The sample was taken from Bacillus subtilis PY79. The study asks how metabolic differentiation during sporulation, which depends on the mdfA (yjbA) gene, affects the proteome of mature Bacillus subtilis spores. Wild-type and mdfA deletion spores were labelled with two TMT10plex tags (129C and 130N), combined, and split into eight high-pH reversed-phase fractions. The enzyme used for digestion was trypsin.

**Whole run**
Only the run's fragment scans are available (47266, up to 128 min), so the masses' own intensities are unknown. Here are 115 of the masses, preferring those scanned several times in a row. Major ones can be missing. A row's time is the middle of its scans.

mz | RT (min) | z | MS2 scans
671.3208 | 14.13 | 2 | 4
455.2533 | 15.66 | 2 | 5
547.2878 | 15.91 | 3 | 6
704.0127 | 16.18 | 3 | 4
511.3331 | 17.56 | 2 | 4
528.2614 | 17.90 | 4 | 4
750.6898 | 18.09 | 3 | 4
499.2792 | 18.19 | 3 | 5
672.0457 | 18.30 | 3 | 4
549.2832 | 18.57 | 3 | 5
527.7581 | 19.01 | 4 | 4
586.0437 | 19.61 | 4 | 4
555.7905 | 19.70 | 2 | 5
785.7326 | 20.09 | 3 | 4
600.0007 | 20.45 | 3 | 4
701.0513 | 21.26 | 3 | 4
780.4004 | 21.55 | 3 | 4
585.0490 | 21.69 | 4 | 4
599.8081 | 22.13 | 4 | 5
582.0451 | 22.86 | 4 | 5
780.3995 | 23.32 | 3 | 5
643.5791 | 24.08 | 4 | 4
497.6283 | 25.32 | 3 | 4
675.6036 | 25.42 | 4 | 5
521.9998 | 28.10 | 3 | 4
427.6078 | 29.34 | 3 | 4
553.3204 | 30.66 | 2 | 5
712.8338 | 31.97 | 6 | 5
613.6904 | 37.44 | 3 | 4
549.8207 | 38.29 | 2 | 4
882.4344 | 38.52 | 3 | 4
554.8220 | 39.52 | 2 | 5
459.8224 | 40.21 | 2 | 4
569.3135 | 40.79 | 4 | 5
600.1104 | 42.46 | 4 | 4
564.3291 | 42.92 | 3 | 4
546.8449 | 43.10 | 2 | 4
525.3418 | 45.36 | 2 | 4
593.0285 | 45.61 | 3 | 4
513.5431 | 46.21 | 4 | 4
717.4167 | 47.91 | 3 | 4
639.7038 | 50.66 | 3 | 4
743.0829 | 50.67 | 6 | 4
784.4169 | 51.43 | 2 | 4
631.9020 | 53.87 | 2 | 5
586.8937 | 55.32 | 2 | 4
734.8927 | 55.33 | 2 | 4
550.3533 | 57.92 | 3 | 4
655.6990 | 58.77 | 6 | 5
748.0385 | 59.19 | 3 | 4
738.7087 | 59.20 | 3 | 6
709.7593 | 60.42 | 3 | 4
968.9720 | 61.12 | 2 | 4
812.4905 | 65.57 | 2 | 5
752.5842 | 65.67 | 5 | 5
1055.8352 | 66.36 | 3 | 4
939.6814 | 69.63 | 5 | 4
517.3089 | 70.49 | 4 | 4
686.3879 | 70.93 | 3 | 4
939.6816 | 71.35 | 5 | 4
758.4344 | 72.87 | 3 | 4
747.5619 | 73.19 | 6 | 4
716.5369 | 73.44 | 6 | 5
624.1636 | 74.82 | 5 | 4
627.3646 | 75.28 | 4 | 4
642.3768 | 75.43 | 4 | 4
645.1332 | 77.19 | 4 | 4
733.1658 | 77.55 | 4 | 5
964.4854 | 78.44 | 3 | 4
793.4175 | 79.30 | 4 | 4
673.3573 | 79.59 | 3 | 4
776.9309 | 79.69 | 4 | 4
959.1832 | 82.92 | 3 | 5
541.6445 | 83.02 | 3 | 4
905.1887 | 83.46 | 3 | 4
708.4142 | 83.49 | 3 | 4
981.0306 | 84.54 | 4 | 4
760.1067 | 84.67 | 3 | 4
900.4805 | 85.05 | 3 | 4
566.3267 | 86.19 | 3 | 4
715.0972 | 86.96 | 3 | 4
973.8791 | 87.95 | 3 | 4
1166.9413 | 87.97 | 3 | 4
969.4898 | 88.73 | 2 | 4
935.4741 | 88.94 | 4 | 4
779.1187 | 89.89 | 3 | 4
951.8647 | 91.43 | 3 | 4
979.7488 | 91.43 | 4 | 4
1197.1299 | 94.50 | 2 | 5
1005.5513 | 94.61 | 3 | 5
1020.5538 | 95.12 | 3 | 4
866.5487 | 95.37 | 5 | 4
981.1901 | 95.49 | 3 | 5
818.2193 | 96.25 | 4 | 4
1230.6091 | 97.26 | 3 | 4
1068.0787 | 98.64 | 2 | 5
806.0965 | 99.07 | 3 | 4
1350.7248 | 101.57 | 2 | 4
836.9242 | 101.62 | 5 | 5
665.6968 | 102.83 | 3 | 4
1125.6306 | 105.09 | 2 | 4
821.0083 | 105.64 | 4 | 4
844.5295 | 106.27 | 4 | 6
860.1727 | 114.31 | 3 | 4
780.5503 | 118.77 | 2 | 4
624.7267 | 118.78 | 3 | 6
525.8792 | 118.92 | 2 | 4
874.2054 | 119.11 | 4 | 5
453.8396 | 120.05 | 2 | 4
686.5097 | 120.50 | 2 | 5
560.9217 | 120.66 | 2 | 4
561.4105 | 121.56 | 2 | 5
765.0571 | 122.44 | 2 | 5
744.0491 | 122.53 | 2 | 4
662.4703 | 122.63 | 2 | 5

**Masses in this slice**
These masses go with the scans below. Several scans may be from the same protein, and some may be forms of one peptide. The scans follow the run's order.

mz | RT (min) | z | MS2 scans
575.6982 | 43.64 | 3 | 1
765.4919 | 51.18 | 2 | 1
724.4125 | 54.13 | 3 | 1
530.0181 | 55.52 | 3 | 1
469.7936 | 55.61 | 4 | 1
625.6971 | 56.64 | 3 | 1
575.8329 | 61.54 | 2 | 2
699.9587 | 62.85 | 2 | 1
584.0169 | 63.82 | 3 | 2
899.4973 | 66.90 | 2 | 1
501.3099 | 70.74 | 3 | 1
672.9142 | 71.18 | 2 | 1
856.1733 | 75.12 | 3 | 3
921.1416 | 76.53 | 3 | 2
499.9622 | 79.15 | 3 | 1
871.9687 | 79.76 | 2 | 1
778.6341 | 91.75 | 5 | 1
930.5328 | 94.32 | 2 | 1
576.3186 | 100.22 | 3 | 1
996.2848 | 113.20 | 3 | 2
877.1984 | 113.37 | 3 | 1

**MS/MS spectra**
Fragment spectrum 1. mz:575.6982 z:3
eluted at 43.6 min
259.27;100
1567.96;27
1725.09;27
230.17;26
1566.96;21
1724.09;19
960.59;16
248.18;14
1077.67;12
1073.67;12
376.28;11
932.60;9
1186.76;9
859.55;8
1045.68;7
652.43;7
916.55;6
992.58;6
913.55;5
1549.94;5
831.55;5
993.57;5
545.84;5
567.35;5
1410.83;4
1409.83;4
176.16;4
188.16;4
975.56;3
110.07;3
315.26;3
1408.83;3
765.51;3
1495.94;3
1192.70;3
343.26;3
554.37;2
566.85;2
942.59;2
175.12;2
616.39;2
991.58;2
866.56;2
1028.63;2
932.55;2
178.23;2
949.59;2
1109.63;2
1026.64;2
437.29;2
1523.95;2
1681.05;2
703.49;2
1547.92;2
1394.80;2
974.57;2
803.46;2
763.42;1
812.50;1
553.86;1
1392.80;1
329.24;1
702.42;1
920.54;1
Likeliest peptide: (tmt)-GK(tmt)SQTILYK(tmt) (near certain)
Protein: Small ribosomal subunit protein uS7 (rpsG, P21469)
Annotated peaks: cleaved tag at 230.17, y1 at 376.28, y3 at 652.43, a3 at 703.49, y4 at 765.51, a4 at 831.55, b4 at 859.55, y5 at 866.56, a5 at 932.60, b5-18 at 942.59, b5 at 960.59, a6 at 1045.68, b6 at 1073.67, b7 at 1186.76, prec at 1725.09

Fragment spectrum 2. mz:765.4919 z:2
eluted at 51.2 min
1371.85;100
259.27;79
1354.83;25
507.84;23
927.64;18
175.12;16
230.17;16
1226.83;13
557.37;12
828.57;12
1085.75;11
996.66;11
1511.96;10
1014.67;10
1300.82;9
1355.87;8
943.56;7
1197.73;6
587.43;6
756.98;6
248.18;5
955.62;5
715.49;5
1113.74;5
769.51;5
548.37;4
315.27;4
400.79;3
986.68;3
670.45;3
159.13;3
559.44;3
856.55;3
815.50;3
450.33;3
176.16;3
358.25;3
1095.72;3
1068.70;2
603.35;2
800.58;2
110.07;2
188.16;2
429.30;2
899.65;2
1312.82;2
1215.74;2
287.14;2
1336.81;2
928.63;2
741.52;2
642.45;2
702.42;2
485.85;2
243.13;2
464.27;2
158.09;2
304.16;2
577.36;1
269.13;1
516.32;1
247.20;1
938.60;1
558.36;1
Likeliest peptide: (tmt)-K(tmt)QLVSVIER (near certain)
Protein: Iron-sulfur cluster assembly protein SufD (sufD, O32165)
Annotated peaks: y1-17 at 158.09, y1 at 175.12, cleaved tag at 230.17, y2-17 at 287.14, y2 at 304.16, b5(2+) at 507.84, y4 at 516.32, b6-18(2+) at 548.37, b6(2+) at 557.37, a1 at 559.44, b1 at 587.43, y5 at 603.35, y6 at 702.42, b2 at 715.49, prec-17(2+) at 756.98, a3 at 800.58, y7 at 815.50, b3 at 828.57, a4 at 899.65, b4 at 927.64, y8 at 943.56, a5 at 986.68, b5-18 at 996.66, b5 at 1014.67, a6 at 1085.75, b6-18 at 1095.72, b6 at 1113.74, b7 at 1226.83, b8 at 1355.87

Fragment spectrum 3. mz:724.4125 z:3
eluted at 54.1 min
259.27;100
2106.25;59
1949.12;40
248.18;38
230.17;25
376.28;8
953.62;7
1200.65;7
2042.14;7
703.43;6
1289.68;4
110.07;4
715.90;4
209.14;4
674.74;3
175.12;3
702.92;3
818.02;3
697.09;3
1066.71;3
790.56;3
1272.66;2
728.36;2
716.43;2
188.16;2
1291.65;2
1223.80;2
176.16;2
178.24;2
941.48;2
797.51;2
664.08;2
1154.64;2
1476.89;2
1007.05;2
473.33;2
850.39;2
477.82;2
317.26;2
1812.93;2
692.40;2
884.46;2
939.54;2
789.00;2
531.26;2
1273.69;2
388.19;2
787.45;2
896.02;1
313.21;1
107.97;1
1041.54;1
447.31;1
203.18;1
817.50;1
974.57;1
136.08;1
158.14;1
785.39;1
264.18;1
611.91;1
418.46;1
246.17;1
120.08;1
Likeliest peptide: (tmt)-M(ox)C(cam)GPTGVGVLYGK(tmt)K(tmt) isolated at M+1 (likely)
Protein: Cysteine desulfurase SufS (sufS, O32164), if the peptide is right
Annotated peaks: imm Y at 136.08, cleaved tag at 230.17, y1 at 376.28, y7(2+) at 611.91, b5-64 at 728.36, b6-64 at 785.39, y11(2+) at 789.00, y3 at 790.56, y12(2+) at 817.50, b8-64 at 941.48, y4 at 953.62, y5 at 1066.71

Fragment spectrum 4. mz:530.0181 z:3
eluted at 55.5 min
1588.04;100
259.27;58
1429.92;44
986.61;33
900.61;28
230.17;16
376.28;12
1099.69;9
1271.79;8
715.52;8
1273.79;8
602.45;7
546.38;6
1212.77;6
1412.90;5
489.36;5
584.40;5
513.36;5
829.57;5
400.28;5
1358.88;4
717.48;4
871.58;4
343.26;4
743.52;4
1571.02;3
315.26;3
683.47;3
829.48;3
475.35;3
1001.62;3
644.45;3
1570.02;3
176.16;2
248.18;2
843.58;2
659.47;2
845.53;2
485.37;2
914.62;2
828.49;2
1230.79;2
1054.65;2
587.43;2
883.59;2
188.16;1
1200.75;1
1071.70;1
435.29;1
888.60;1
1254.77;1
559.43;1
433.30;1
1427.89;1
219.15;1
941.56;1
Likeliest peptide: (tmt)-K(tmt)GVQDLLK(tmt) (near certain)
Protein: Putative endonuclease MutS2 (mutSB, P94545)
Annotated peaks: cleaved tag at 230.17, y1 at 376.28, y2 at 489.36, a1 at 559.43, b1 at 587.43, y3 at 602.45, b2 at 644.45, a3 at 715.52, b3 at 743.52, a4 at 843.58, y5 at 845.53, b4 at 871.58, b5 at 986.61, y7 at 1001.62, a6 at 1071.70, b6 at 1099.69, b7 at 1212.77, prec at 1588.04

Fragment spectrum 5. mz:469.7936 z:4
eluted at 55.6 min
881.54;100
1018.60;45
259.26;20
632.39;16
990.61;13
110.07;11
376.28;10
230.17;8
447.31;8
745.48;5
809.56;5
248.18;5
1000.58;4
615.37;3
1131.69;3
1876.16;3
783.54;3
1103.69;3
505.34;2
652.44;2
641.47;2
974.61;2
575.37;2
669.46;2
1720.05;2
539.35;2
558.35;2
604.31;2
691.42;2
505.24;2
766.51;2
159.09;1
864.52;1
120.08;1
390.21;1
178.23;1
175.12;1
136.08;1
Likeliest peptide: (tmt)-RLGLPDHIIGQAK(tmt) (near certain)
Protein: Putative endonuclease MutS2 (mutSB, P94545)
Annotated peaks: imm H at 110.07, cleaved tag at 230.17, y1 at 376.28, y2 at 447.31, b3-17 at 539.35, y3-17 at 558.35, y3 at 575.37, y4-17 at 615.37, y4 at 632.39, a4 at 641.47, b4-17 at 652.44, b4 at 669.46, y5 at 745.48, b5 at 766.51, b6-17 at 864.52, b6 at 881.54, a7 at 990.61, b7 at 1018.60, a8 at 1103.69, b8 at 1131.69, prec at 1876.16

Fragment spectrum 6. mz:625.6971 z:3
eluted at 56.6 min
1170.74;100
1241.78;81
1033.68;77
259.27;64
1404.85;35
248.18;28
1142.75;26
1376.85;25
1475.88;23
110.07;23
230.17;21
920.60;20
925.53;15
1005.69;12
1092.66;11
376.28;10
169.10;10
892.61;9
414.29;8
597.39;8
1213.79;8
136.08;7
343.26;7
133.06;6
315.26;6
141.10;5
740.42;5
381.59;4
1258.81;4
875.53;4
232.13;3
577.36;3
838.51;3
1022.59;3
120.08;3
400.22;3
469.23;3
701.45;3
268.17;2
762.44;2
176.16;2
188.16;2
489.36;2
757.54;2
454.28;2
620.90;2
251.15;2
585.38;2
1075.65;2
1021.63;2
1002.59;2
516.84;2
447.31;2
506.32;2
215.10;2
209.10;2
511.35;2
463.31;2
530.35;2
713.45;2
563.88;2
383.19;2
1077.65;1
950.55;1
Likeliest peptide: (tmt)-RDVLPDPIYNSK(tmt) (very likely)
Protein: Small ribosomal subunit protein uS7 (rpsG, P21469)
Annotated peaks: imm Y at 136.08, cleaved tag at 230.17, b2(2+) at 251.15, y1 at 376.28, y2 at 463.31, y3 at 577.36, b4 at 713.45, y4 at 740.42, b6 at 925.53, y6 at 950.55, b7 at 1022.59

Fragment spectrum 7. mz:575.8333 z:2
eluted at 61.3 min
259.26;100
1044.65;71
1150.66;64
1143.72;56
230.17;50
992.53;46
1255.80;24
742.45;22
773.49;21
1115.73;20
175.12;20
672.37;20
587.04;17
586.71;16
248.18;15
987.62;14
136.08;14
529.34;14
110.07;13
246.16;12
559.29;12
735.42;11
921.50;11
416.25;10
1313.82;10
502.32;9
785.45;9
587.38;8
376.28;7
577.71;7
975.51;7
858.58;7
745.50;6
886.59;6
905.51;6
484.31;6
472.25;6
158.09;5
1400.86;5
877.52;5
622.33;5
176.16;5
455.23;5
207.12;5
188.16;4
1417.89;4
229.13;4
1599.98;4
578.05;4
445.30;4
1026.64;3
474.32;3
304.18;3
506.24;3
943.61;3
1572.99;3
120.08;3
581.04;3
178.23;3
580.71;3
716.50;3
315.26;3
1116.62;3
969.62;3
Likeliest peptide: (tmt)-WLVNYAR (very likely)
Protein: Small ribosomal subunit protein uS7 (rpsG, P21469)
Annotated peaks: imm Y at 136.08, y1-17 at 158.09, y1 at 175.12, y2-17 at 229.13, cleaved tag at 230.17, y2 at 246.16, b1 at 416.25, y4-17 at 506.24, b2 at 529.34, y5 at 622.33, y6 at 735.42, b4 at 742.45, a5 at 877.52, b5 at 905.51, prec at 1150.66

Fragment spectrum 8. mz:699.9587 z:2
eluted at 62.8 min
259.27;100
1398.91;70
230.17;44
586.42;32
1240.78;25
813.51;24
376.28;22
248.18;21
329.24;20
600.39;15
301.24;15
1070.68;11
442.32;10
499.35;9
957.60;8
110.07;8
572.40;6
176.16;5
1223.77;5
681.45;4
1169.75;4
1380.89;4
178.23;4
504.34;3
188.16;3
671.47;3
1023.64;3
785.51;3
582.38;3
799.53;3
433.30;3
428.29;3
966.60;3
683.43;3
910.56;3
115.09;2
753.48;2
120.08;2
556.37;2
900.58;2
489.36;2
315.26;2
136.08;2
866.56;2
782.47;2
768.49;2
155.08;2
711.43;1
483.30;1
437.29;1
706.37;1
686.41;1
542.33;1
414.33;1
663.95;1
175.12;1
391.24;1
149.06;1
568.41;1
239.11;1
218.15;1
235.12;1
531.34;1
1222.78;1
Likeliest peptide: (tmt)-VLGTVNPIK(tmt) (near certain)
Protein: Cysteine desulfurase SufS (sufS, O32164)
Annotated peaks: cleaved tag at 230.17, a1 at 301.24, b1 at 329.24, y1 at 376.28, a2 at 414.33, b2 at 442.32, y2 at 489.36, b3 at 499.35, y3-18 at 568.41, a4 at 572.40, b4-18 at 582.38, y3 at 586.42, b4 at 600.39, b5-18 at 681.45, y4-17 at 683.43, a6 at 785.51, y5 at 799.53, b6 at 813.51, y6 at 900.58, b7 at 910.56, y7 at 957.60, b8 at 1023.64, y8 at 1070.68, prec at 1398.91

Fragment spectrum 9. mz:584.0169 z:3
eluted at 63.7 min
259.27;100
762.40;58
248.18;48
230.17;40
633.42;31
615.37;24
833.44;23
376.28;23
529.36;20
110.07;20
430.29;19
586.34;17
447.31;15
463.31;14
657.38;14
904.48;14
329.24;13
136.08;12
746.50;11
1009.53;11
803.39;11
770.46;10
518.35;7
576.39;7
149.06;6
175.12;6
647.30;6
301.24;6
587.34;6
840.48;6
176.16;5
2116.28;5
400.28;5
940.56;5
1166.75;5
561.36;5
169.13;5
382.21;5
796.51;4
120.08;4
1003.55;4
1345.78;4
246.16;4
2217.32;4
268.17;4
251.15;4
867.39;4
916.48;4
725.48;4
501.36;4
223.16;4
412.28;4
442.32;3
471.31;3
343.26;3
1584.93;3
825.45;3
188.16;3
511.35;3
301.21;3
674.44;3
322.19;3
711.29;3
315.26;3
Likeliest peptide: (tmt)-ITGGGM(ox)AAVIGLSK(tmt) isolated at M+1 (near certain)
Protein: Polyketide biosynthesis protein PksE (pksE, O34787)
Annotated peaks: y2-18(2+) at 223.16, cleaved tag at 230.17, a1 at 315.26, b1 at 343.26, y1 at 376.28, y2 at 463.31, y3 at 576.39, b5 at 615.37, y4 at 633.42, y5 at 746.50, b6 at 762.40, b7 at 833.44, b8-64 at 840.48, b8 at 904.48, b9 at 1003.55

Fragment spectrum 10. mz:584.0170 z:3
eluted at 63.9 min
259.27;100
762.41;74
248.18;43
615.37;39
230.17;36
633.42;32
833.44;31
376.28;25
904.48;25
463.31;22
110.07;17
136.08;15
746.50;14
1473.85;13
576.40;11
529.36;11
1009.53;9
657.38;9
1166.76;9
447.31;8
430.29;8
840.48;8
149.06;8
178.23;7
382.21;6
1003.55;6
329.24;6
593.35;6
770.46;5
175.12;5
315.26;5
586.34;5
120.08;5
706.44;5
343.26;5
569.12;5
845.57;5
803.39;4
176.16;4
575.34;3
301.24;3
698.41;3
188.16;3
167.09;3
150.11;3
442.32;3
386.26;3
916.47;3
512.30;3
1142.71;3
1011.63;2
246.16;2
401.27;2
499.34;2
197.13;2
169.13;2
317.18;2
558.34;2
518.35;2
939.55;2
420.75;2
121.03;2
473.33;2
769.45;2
Likeliest peptide: (tmt)-ITGGGM(ox)AAVIGLSK(tmt) isolated at M+1 (near certain)
Protein: Polyketide biosynthesis protein PksE (pksE, O34787)
Annotated peaks: cleaved tag at 230.17, a1 at 315.26, b1 at 343.26, y1 at 376.28, y2 at 463.31, a3 at 473.33, b4 at 558.34, y3 at 576.40, b5 at 615.37, y4 at 633.42, y5 at 746.50, b6 at 762.41, b7 at 833.44, b8-64 at 840.48, y6 at 845.57, b8 at 904.48, b9-64 at 939.55, b9 at 1003.55

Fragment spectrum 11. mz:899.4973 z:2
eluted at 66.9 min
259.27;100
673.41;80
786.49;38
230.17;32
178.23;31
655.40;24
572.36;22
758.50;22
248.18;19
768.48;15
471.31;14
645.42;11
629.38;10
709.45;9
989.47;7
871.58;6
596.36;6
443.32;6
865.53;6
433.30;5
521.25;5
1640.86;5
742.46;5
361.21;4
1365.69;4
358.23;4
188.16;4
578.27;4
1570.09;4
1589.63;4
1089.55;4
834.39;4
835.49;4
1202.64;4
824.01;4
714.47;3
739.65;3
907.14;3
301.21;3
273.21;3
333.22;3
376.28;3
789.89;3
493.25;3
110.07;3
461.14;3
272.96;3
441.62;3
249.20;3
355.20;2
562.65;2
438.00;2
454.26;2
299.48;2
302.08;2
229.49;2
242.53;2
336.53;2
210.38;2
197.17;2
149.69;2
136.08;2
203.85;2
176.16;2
Likeliest peptide: (tmt)-MC(cam)GPTGVGVLYGK(tmt) isolated at M+1 (very likely)
Protein: Cysteine desulfurase SufS (sufS, O32164)
Annotated peaks: imm Y at 136.08, cleaved tag at 230.17, a1 at 333.22, b1 at 361.21, y1 at 376.28, y2 at 433.30, a2 at 493.25, b2 at 521.25, b3 at 578.27, y3 at 596.36, y4 at 709.45, y6 at 865.53, b8 at 989.47

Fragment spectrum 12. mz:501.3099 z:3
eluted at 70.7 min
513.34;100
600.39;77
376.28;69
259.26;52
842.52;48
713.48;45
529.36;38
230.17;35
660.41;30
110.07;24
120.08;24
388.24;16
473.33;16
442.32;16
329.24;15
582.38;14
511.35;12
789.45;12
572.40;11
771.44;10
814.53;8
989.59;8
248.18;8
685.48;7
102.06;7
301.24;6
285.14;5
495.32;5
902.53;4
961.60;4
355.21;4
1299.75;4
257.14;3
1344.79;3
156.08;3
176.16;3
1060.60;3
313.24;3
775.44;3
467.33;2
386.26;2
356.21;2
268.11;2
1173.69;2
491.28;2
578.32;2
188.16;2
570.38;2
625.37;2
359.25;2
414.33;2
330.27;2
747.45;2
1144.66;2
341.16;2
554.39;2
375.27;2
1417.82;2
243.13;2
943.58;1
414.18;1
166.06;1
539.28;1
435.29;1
Likeliest peptide: (tmt)-VLSALEFHK(tmt) (near certain)
Protein: Putative endonuclease MutS2 (mutSB, P94545)
Annotated peaks: imm E at 102.06, imm H at 110.07, imm F at 120.08, cleaved tag at 230.17, LE internal at 243.13, FH-28 internal at 257.14, FH internal at 285.14, a1 at 301.24, b1 at 329.24, y1-17 at 359.25, y1 at 376.28, EFH internal at 414.18, a2 at 414.33, b2 at 442.32, y2-18 at 495.32, b3-18 at 511.35, y2 at 513.34, b3 at 529.36, a4 at 572.40, b4-18 at 582.38, b4 at 600.39, y3 at 660.41, a5 at 685.48, b5 at 713.48, y4-18 at 771.44, y4 at 789.45, a6 at 814.53, b6 at 842.52, y5 at 902.53, a7 at 961.60, b7 at 989.59, y7 at 1060.60, y8 at 1173.69

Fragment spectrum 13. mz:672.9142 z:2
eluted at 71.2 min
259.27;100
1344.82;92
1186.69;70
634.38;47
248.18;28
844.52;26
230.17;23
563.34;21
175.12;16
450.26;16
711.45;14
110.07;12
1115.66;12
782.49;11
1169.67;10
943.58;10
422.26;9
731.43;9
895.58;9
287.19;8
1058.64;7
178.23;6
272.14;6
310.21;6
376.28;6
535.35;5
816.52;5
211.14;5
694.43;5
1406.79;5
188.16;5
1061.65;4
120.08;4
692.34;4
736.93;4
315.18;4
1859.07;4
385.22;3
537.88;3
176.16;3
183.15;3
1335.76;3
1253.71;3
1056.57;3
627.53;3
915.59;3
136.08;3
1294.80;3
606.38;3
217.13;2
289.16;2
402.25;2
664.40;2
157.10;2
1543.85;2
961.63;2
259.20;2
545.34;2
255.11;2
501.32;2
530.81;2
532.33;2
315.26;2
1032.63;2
Likeliest peptide: (tmt)-GYLAPLVLNR (near certain)
Protein: Fructosamine deglycase FrlB (frlB, O32157)
Annotated peaks: imm Y at 136.08, y1 at 175.12, cleaved tag at 230.17, a1 at 259.20, y2-17 at 272.14, b1 at 287.19, y2 at 289.16, PLV internal at 310.21, y3-17 at 385.22, y3 at 402.25, a2 at 422.26, b2 at 450.26, y4 at 501.32, a3 at 535.35, b3 at 563.34, a4 at 606.38, b4 at 634.38, prec-17(2+) at 664.40, y6-17 at 694.43, y6 at 711.45, b5 at 731.43, y7 at 782.49, a6 at 816.52, b6 at 844.52, y8 at 895.58, a7 at 915.59, b7 at 943.58, y9 at 1058.64, prec at 1344.82

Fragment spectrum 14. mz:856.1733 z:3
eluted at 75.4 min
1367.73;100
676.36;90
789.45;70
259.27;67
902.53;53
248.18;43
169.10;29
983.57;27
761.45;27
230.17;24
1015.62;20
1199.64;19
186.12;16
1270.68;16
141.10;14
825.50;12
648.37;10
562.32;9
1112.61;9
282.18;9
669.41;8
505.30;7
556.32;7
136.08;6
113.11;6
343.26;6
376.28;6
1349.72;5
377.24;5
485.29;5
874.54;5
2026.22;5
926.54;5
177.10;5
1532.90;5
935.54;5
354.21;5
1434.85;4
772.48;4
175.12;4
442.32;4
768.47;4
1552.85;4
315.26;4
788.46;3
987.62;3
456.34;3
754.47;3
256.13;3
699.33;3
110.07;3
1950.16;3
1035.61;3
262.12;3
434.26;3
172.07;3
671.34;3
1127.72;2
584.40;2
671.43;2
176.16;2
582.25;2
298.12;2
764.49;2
Likeliest peptide: unassigned

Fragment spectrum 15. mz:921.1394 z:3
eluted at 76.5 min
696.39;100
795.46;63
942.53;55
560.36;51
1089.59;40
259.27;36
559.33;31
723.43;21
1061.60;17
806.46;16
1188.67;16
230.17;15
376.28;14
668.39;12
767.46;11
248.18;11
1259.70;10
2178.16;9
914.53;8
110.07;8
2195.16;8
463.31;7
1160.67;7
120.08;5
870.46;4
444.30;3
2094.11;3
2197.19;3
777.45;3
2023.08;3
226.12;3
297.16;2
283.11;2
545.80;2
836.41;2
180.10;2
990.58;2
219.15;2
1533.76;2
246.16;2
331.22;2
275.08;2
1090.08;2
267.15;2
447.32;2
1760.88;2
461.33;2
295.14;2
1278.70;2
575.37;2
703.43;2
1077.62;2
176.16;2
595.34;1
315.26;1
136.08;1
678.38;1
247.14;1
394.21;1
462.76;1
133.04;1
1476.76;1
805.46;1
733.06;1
Likeliest peptide: (tmt)-TIDHVFFVAC(cam)GGSSAIM(ox)YPSK(tmt) (near certain)
Protein: Fructosamine deglycase FrlB (frlB, O32157)
Annotated peaks: imm H at 110.07, imm F at 120.08, imm C(cam) at 133.04, imm Y at 136.08, VF-28 internal at 219.15, cleaved tag at 230.17, VF internal at 247.14, FF-28 internal at 267.15, C(cam)GG internal at 275.08, FF internal at 295.14, b1 at 331.22, y1 at 376.28, VFF internal at 394.21, b2 at 444.30, b6-18(2+) at 462.76, y2 at 463.31, b3 at 559.33, y3 at 560.36, a4 at 668.39, b4-18 at 678.38, b4 at 696.39, y4 at 723.43, a5 at 767.46, b5-18 at 777.45, b5 at 795.46, y5-64 at 806.46, y5 at 870.46, a6 at 914.53, b6 at 942.53, y7-64 at 990.58, a7 at 1061.60, y8-64 at 1077.62, b7 at 1089.59, a8 at 1160.67, b8 at 1188.67, b9 at 1259.70, y11-64 at 1278.70, b11 at 1476.76, b15-18 at 1760.88

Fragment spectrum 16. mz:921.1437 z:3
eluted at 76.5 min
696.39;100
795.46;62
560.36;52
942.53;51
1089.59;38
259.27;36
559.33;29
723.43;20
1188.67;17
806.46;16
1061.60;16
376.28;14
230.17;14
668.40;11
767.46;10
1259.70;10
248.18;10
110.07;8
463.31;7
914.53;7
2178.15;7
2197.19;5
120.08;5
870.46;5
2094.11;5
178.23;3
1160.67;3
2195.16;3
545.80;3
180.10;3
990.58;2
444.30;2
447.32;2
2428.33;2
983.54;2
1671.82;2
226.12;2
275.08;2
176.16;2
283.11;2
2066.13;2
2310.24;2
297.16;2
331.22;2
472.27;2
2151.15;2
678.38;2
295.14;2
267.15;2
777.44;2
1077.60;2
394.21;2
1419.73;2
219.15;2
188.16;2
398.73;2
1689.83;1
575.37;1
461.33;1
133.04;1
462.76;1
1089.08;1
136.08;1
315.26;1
The same precursor as scan 15 and at about the same time. Recurring here: that scan's b7, b8, b9, y1, y2, y3, y4 and y5.
Likeliest peptide: (tmt)-TIDHVFFVAC(cam)GGSSAIM(ox)YPSK(tmt) (near certain)
Protein: Fructosamine deglycase FrlB (frlB, O32157)
Annotated peaks: imm H at 110.07, imm F at 120.08, imm C(cam) at 133.04, imm Y at 136.08, cleaved tag at 230.17, FF-28 internal at 267.15, C(cam)GG internal at 275.08, FF internal at 295.14, b1 at 331.22, y1 at 376.28, VFF internal at 394.21, b2 at 444.30, b6-18(2+) at 462.76, y2 at 463.31, b3 at 559.33, y3 at 560.36, a4 at 668.40, b4-18 at 678.38, b4 at 696.39, y4 at 723.43, a5 at 767.46, b5-18 at 777.44, b5 at 795.46, y5-64 at 806.46, y5 at 870.46, a6 at 914.53, b6 at 942.53, y6 at 983.54, y7-64 at 990.58, a7 at 1061.60, b7 at 1089.59, a8 at 1160.67, b8 at 1188.67, b9 at 1259.70, b10 at 1419.73, b14-18 at 1689.83

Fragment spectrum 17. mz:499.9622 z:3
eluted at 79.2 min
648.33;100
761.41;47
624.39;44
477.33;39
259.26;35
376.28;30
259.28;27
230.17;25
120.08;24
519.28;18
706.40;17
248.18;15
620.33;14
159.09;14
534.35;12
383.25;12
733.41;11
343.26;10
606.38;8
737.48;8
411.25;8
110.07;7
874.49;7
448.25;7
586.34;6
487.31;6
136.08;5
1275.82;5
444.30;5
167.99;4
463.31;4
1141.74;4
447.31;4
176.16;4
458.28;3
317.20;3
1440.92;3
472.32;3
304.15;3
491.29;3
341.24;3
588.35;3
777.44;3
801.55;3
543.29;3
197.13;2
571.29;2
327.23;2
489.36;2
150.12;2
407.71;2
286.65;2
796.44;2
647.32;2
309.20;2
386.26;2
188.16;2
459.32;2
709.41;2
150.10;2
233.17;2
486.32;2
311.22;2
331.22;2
Likeliest peptide: (tmt)-SMAEIIFTK(tmt) (near certain)
Protein: Cysteine desulfurase SufS (sufS, O32164)
Annotated peaks: imm F at 120.08, cleaved tag at 230.17, b1 at 317.20, y1 at 376.28, b2 at 448.25, y2-18 at 459.32, y2 at 477.33, a3 at 491.29, b3 at 519.28, y3-18 at 606.38, a4 at 620.33, y3 at 624.39, b4 at 648.33, a5 at 733.41, y4 at 737.48, b5 at 761.41, b6 at 874.49

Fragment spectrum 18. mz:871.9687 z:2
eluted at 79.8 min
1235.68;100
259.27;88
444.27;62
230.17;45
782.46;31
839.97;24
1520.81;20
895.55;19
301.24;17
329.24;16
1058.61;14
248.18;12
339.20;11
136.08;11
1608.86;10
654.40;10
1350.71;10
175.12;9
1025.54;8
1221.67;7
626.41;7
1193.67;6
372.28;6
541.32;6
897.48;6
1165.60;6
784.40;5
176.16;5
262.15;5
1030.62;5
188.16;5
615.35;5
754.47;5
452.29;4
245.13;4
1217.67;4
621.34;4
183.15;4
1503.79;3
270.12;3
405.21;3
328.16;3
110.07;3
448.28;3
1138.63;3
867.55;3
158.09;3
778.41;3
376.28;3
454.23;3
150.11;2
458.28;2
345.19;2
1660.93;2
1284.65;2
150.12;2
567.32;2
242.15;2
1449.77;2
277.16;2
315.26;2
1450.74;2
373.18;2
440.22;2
Likeliest peptide: (tmt)-VDPIQLYYLM(ox)SR (near certain)
Protein: Iron-sulfur cluster assembly protein SufD (sufD, O32165)
Annotated peaks: imm Y at 136.08, y1-17 at 158.09, y1 at 175.12, cleaved tag at 230.17, y2-17 at 245.13, y2 at 262.15, a1 at 301.24, b1 at 329.24, PIQ internal at 339.20, y3-64 at 345.19, QLY internal at 405.21, LYY internal at 440.22, b2 at 444.27, PIQL internal at 452.29, DPIQ internal at 454.23, y4-64 at 458.28, b3 at 541.32, PIQLY internal at 615.35, y5-64 at 621.34, a4 at 626.41, b4 at 654.40, a5 at 754.47, PIQLYY internal at 778.41, b5 at 782.46, y6-64 at 784.40, prec-64(2+) at 839.97, a6 at 867.55, b6 at 895.55, y7-64 at 897.48, y8-64 at 1025.54, a7 at 1030.62, b7 at 1058.61, y9-64 at 1138.63, a8 at 1193.67, b8 at 1221.67, y10-64 at 1235.68, y11-64 at 1350.71

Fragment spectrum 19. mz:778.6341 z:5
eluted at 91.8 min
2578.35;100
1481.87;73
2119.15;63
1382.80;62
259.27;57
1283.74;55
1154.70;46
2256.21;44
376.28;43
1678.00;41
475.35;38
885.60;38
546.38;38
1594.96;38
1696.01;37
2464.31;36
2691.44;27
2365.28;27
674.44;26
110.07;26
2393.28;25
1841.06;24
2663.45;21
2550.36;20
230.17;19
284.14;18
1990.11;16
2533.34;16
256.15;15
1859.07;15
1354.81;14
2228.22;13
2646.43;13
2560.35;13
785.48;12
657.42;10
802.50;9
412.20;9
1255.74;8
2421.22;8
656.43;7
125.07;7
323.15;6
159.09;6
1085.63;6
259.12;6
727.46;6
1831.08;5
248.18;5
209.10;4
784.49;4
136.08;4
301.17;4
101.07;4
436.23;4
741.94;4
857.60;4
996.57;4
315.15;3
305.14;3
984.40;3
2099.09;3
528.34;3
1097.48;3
Likeliest peptide: (tmt)-ANLK(tmt)PGDEVVITYMEHHANIIPWQQAVK(tmt) (near certain)
Protein: Cysteine desulfurase SufS (sufS, O32164)
Annotated peaks: imm Q at 101.07, imm H at 110.07, imm Y at 136.08, imm W at 159.09, HA internal at 209.10, cleaved tag at 230.17, PW-28 internal at 256.15, PW internal at 284.14, WQ internal at 315.15, HAN internal at 323.15, y1 at 376.28, PWQ internal at 412.20, HANI internal at 436.23, y2 at 475.35, b3 at 528.34, y3 at 546.38, y4-18 at 656.43, y4-17 at 657.42, y4 at 674.44, y5-17 at 785.48, y5 at 802.50, a4 at 857.60, b4 at 885.60, y7 at 1085.63, b7 at 1154.70, a8 at 1255.74, b8 at 1283.74, a9 at 1354.81, b9 at 1382.80, b10 at 1481.87, b11 at 1594.96, b12-18 at 1678.00, b12 at 1696.01, a13 at 1831.08, b13-18 at 1841.06, b13 at 1859.07, b14 at 1990.11, b15 at 2119.15, a16 at 2228.22, b16 at 2256.21, a17 at 2365.28, b17 at 2393.28, b18 at 2464.31, a19 at 2550.36, b19-18 at 2560.35, b19 at 2578.35, a20 at 2663.45, b20 at 2691.44

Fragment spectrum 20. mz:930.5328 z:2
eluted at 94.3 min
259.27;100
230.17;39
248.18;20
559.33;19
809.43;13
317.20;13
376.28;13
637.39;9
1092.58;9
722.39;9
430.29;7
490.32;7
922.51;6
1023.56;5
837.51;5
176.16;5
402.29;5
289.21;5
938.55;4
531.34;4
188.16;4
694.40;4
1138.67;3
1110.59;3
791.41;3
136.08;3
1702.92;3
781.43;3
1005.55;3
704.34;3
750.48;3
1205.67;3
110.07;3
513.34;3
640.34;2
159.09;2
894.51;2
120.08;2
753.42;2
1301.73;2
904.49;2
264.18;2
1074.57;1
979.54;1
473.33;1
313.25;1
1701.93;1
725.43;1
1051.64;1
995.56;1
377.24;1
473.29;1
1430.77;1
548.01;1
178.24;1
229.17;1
Likeliest peptide: (tmt)-SIEYSLTSIFNK(tmt) (near certain)
Protein: Transcriptional regulatory protein ComA (comA, P14204)
Annotated peaks: imm F at 120.08, imm Y at 136.08, cleaved tag at 230.17, a1 at 289.21, b1 at 317.20, y1 at 376.28, a2 at 402.29, b2 at 430.29, y2-17 at 473.29, y2 at 490.32, a3 at 531.34, b3 at 559.33, y3 at 637.39, a4 at 694.40, b4 at 722.39, y4 at 750.48, a5 at 781.43, b5-18 at 791.41, b5 at 809.43, y5 at 837.51, a6 at 894.51, b6 at 922.51, y6 at 938.55, a7 at 995.56, b7-18 at 1005.55, b7 at 1023.56, y7 at 1051.64, b8-18 at 1092.58, b8 at 1110.59, y8 at 1138.67, b9-18 at 1205.67, y9 at 1301.73, y10 at 1430.77

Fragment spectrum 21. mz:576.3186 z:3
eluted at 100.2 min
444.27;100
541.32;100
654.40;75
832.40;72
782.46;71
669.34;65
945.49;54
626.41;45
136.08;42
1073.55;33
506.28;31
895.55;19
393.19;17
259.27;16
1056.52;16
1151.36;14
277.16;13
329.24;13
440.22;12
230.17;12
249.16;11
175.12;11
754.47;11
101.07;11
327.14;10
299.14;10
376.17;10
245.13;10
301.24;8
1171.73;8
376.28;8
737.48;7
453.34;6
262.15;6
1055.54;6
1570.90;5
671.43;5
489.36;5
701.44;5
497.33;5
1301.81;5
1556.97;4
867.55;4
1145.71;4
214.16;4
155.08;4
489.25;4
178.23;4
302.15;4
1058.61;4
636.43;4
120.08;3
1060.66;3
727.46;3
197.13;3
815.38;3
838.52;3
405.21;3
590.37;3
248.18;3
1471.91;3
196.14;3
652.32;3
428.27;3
Relative to scan 18, the neutral mass is about 15.99 Da lighter. Shared peaks include scan 18's b2, b3, b4, b5, b6, b7, y1 and y2.
Likeliest peptide: (tmt)-VDPIQLYYLMSR (near certain)
Protein: Iron-sulfur cluster assembly protein SufD (sufD, O32165)
Annotated peaks: imm Q at 101.07, imm Y at 136.08, y1 at 175.12, cleaved tag at 230.17, y2-17 at 245.13, LY-28 internal at 249.16, y2 at 262.15, LY internal at 277.16, YY-28 internal at 299.14, a1 at 301.24, YY internal at 327.14, b1 at 329.24, y3-17 at 376.17, y3 at 393.19, QLY internal at 405.21, LYY internal at 440.22, b2 at 444.27, y4-17 at 489.25, y4 at 506.28, b3 at 541.32, a4 at 626.41, y5-17 at 652.32, b4 at 654.40, y5 at 669.34, a5 at 754.47, b5 at 782.46, y6-17 at 815.38, y6 at 832.40, a6 at 867.55, b6 at 895.55, y7 at 945.49, y8-18 at 1055.54, y8-17 at 1056.52, b7 at 1058.61, y8 at 1073.55

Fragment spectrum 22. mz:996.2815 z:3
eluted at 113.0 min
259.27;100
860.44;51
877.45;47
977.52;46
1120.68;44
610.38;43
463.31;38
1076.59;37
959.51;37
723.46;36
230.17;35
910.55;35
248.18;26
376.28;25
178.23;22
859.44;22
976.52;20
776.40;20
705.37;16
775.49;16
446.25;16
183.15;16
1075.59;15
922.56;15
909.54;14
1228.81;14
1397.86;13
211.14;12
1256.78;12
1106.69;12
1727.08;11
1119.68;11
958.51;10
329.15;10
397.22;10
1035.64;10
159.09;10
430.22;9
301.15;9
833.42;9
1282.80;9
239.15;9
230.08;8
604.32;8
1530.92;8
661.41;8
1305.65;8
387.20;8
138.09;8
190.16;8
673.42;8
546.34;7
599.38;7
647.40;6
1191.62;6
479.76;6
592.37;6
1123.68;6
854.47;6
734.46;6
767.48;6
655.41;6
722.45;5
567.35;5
Likeliest peptide: (tmt)-LVIYGFLAPVVNELPIEGVK(tmt)K(tmt) isolated at M+1 (toss-up); alternatively (tmt)-LVIYGFLAPVVN(deam)ELPIEGVK(tmt)K(tmt) (long shot)
Protein: Iron-sulfur cluster assembly protein SufD (sufD, O32165), if the peptide is right
Annotated peaks, taking the likeliest candidate: cleaved tag at 230.17, y1 at 376.28, b5 at 775.49, b6 at 922.56, b7 at 1035.64, b8 at 1106.69, y7 at 1228.81

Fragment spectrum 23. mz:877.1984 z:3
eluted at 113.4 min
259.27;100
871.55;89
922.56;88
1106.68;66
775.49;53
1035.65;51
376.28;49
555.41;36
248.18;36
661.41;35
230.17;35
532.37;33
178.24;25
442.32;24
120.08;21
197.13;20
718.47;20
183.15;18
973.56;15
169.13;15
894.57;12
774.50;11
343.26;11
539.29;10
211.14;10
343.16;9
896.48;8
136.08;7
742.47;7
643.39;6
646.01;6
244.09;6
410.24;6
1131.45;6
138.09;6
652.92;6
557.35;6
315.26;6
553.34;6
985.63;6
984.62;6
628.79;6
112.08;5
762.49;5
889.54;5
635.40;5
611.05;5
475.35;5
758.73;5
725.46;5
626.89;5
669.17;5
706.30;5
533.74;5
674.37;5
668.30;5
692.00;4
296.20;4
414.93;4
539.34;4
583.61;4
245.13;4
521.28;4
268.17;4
Likeliest peptide: (tmt)-LVIYGFLAPVVNELPIEGVK(tmt) isolated at M+1 (near certain)
Protein: Iron-sulfur cluster assembly protein SufD (sufD, O32165)
Annotated peaks: imm F at 120.08, imm Y at 136.08, PV-28 internal at 169.13, LP-28 internal at 183.15, PV internal at 197.13, LP internal at 211.14, cleaved tag at 230.17, NE internal at 244.09, APV internal at 268.17, PVV internal at 296.20, a1 at 315.26, VNE internal at 343.16, b1 at 343.26, y1 at 376.28, PVVN internal at 410.24, b2 at 442.32, y2 at 475.35, y3 at 532.37, PVVNE internal at 539.29, b3 at 555.41, y4-18 at 643.39, y4 at 661.41, b4 at 718.47, y5 at 774.50, b5 at 775.49, y6 at 871.55, a6 at 894.57, b6 at 922.56, b7 at 1035.65, b8 at 1106.68

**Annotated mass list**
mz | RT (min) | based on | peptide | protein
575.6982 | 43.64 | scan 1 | (tmt)-GK(tmt)SQTILYK(tmt) | rpsG
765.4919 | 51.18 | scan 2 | (tmt)-K(tmt)QLVSVIER | sufD
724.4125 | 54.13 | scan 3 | (tmt)-M(ox)C(cam)GPTGVGVLYGK(tmt)K(tmt) isolated at M+1 (uncertain) | sufS, if the peptide is right
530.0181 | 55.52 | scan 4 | (tmt)-K(tmt)GVQDLLK(tmt) | mutSB
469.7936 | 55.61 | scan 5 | (tmt)-RLGLPDHIIGQAK(tmt) | mutSB
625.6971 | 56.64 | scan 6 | (tmt)-RDVLPDPIYNSK(tmt) | rpsG
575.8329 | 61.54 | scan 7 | (tmt)-WLVNYAR | rpsG
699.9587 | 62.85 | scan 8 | (tmt)-VLGTVNPIK(tmt) | sufS
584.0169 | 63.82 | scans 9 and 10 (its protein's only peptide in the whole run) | (tmt)-ITGGGM(ox)AAVIGLSK(tmt) isolated at M+1 | pksE (rests on one peptide)
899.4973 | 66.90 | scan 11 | (tmt)-MC(cam)GPTGVGVLYGK(tmt) isolated at M+1 | sufS
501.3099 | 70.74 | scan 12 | (tmt)-VLSALEFHK(tmt) | mutSB
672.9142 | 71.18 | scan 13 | (tmt)-GYLAPLVLNR | frlB
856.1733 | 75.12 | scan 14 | no label | -
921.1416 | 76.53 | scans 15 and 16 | (tmt)-TIDHVFFVAC(cam)GGSSAIM(ox)YPSK(tmt) | frlB
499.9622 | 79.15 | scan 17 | (tmt)-SMAEIIFTK(tmt) | sufS
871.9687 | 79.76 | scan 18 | (tmt)-VDPIQLYYLM(ox)SR | sufD
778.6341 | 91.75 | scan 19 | (tmt)-ANLK(tmt)PGDEVVITYMEHHANIIPWQQAVK(tmt) | sufS
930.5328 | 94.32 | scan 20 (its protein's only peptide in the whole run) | (tmt)-SIEYSLTSIFNK(tmt) | comA (rests on one peptide)
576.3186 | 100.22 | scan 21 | (tmt)-VDPIQLYYLMSR | sufD
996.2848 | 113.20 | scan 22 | (tmt)-LVIYGFLAPVVNELPIEGVK(tmt)K(tmt) isolated at M+1 (uncertain) | sufD, if the peptide is right
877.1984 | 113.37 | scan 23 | (tmt)-LVIYGFLAPVVNELPIEGVK(tmt) isolated at M+1 | sufD

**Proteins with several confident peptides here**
- Scans 1, 6 and 7: 3 peptides of Small ribosomal subunit protein uS7 (rpsG, P21469). These scans cover residues 10-21, 37-45 and 103-109 of its 156 residues.
- Scans 2, 18, 21 and 23: 3 peptides of Iron-sulfur cluster assembly protein SufD (sufD, O32165). These scans cover residues 385-396 and 406-434 of its 437 residues. Scan 22 may belong here too.
- Scans 4, 5 and 12: 3 peptides of Putative endonuclease MutS2 (mutSB, P94545). These scans cover residues 5-13, 497-509 and 752-759 of its 785 residues.
- Scans 8, 11, 17 and 19: 4 peptides of Cysteine desulfurase SufS (sufS, O32164). These scans cover residues 82-90, 106-133, 174-182 and 225-237 of its 406 residues. Scan 3 may belong here too.
- Scans 13, 15 and 16: 2 peptides of Fructosamine deglycase FrlB (frlB, O32157). These scans cover residues 23-43 and 291-300 of its 328 residues.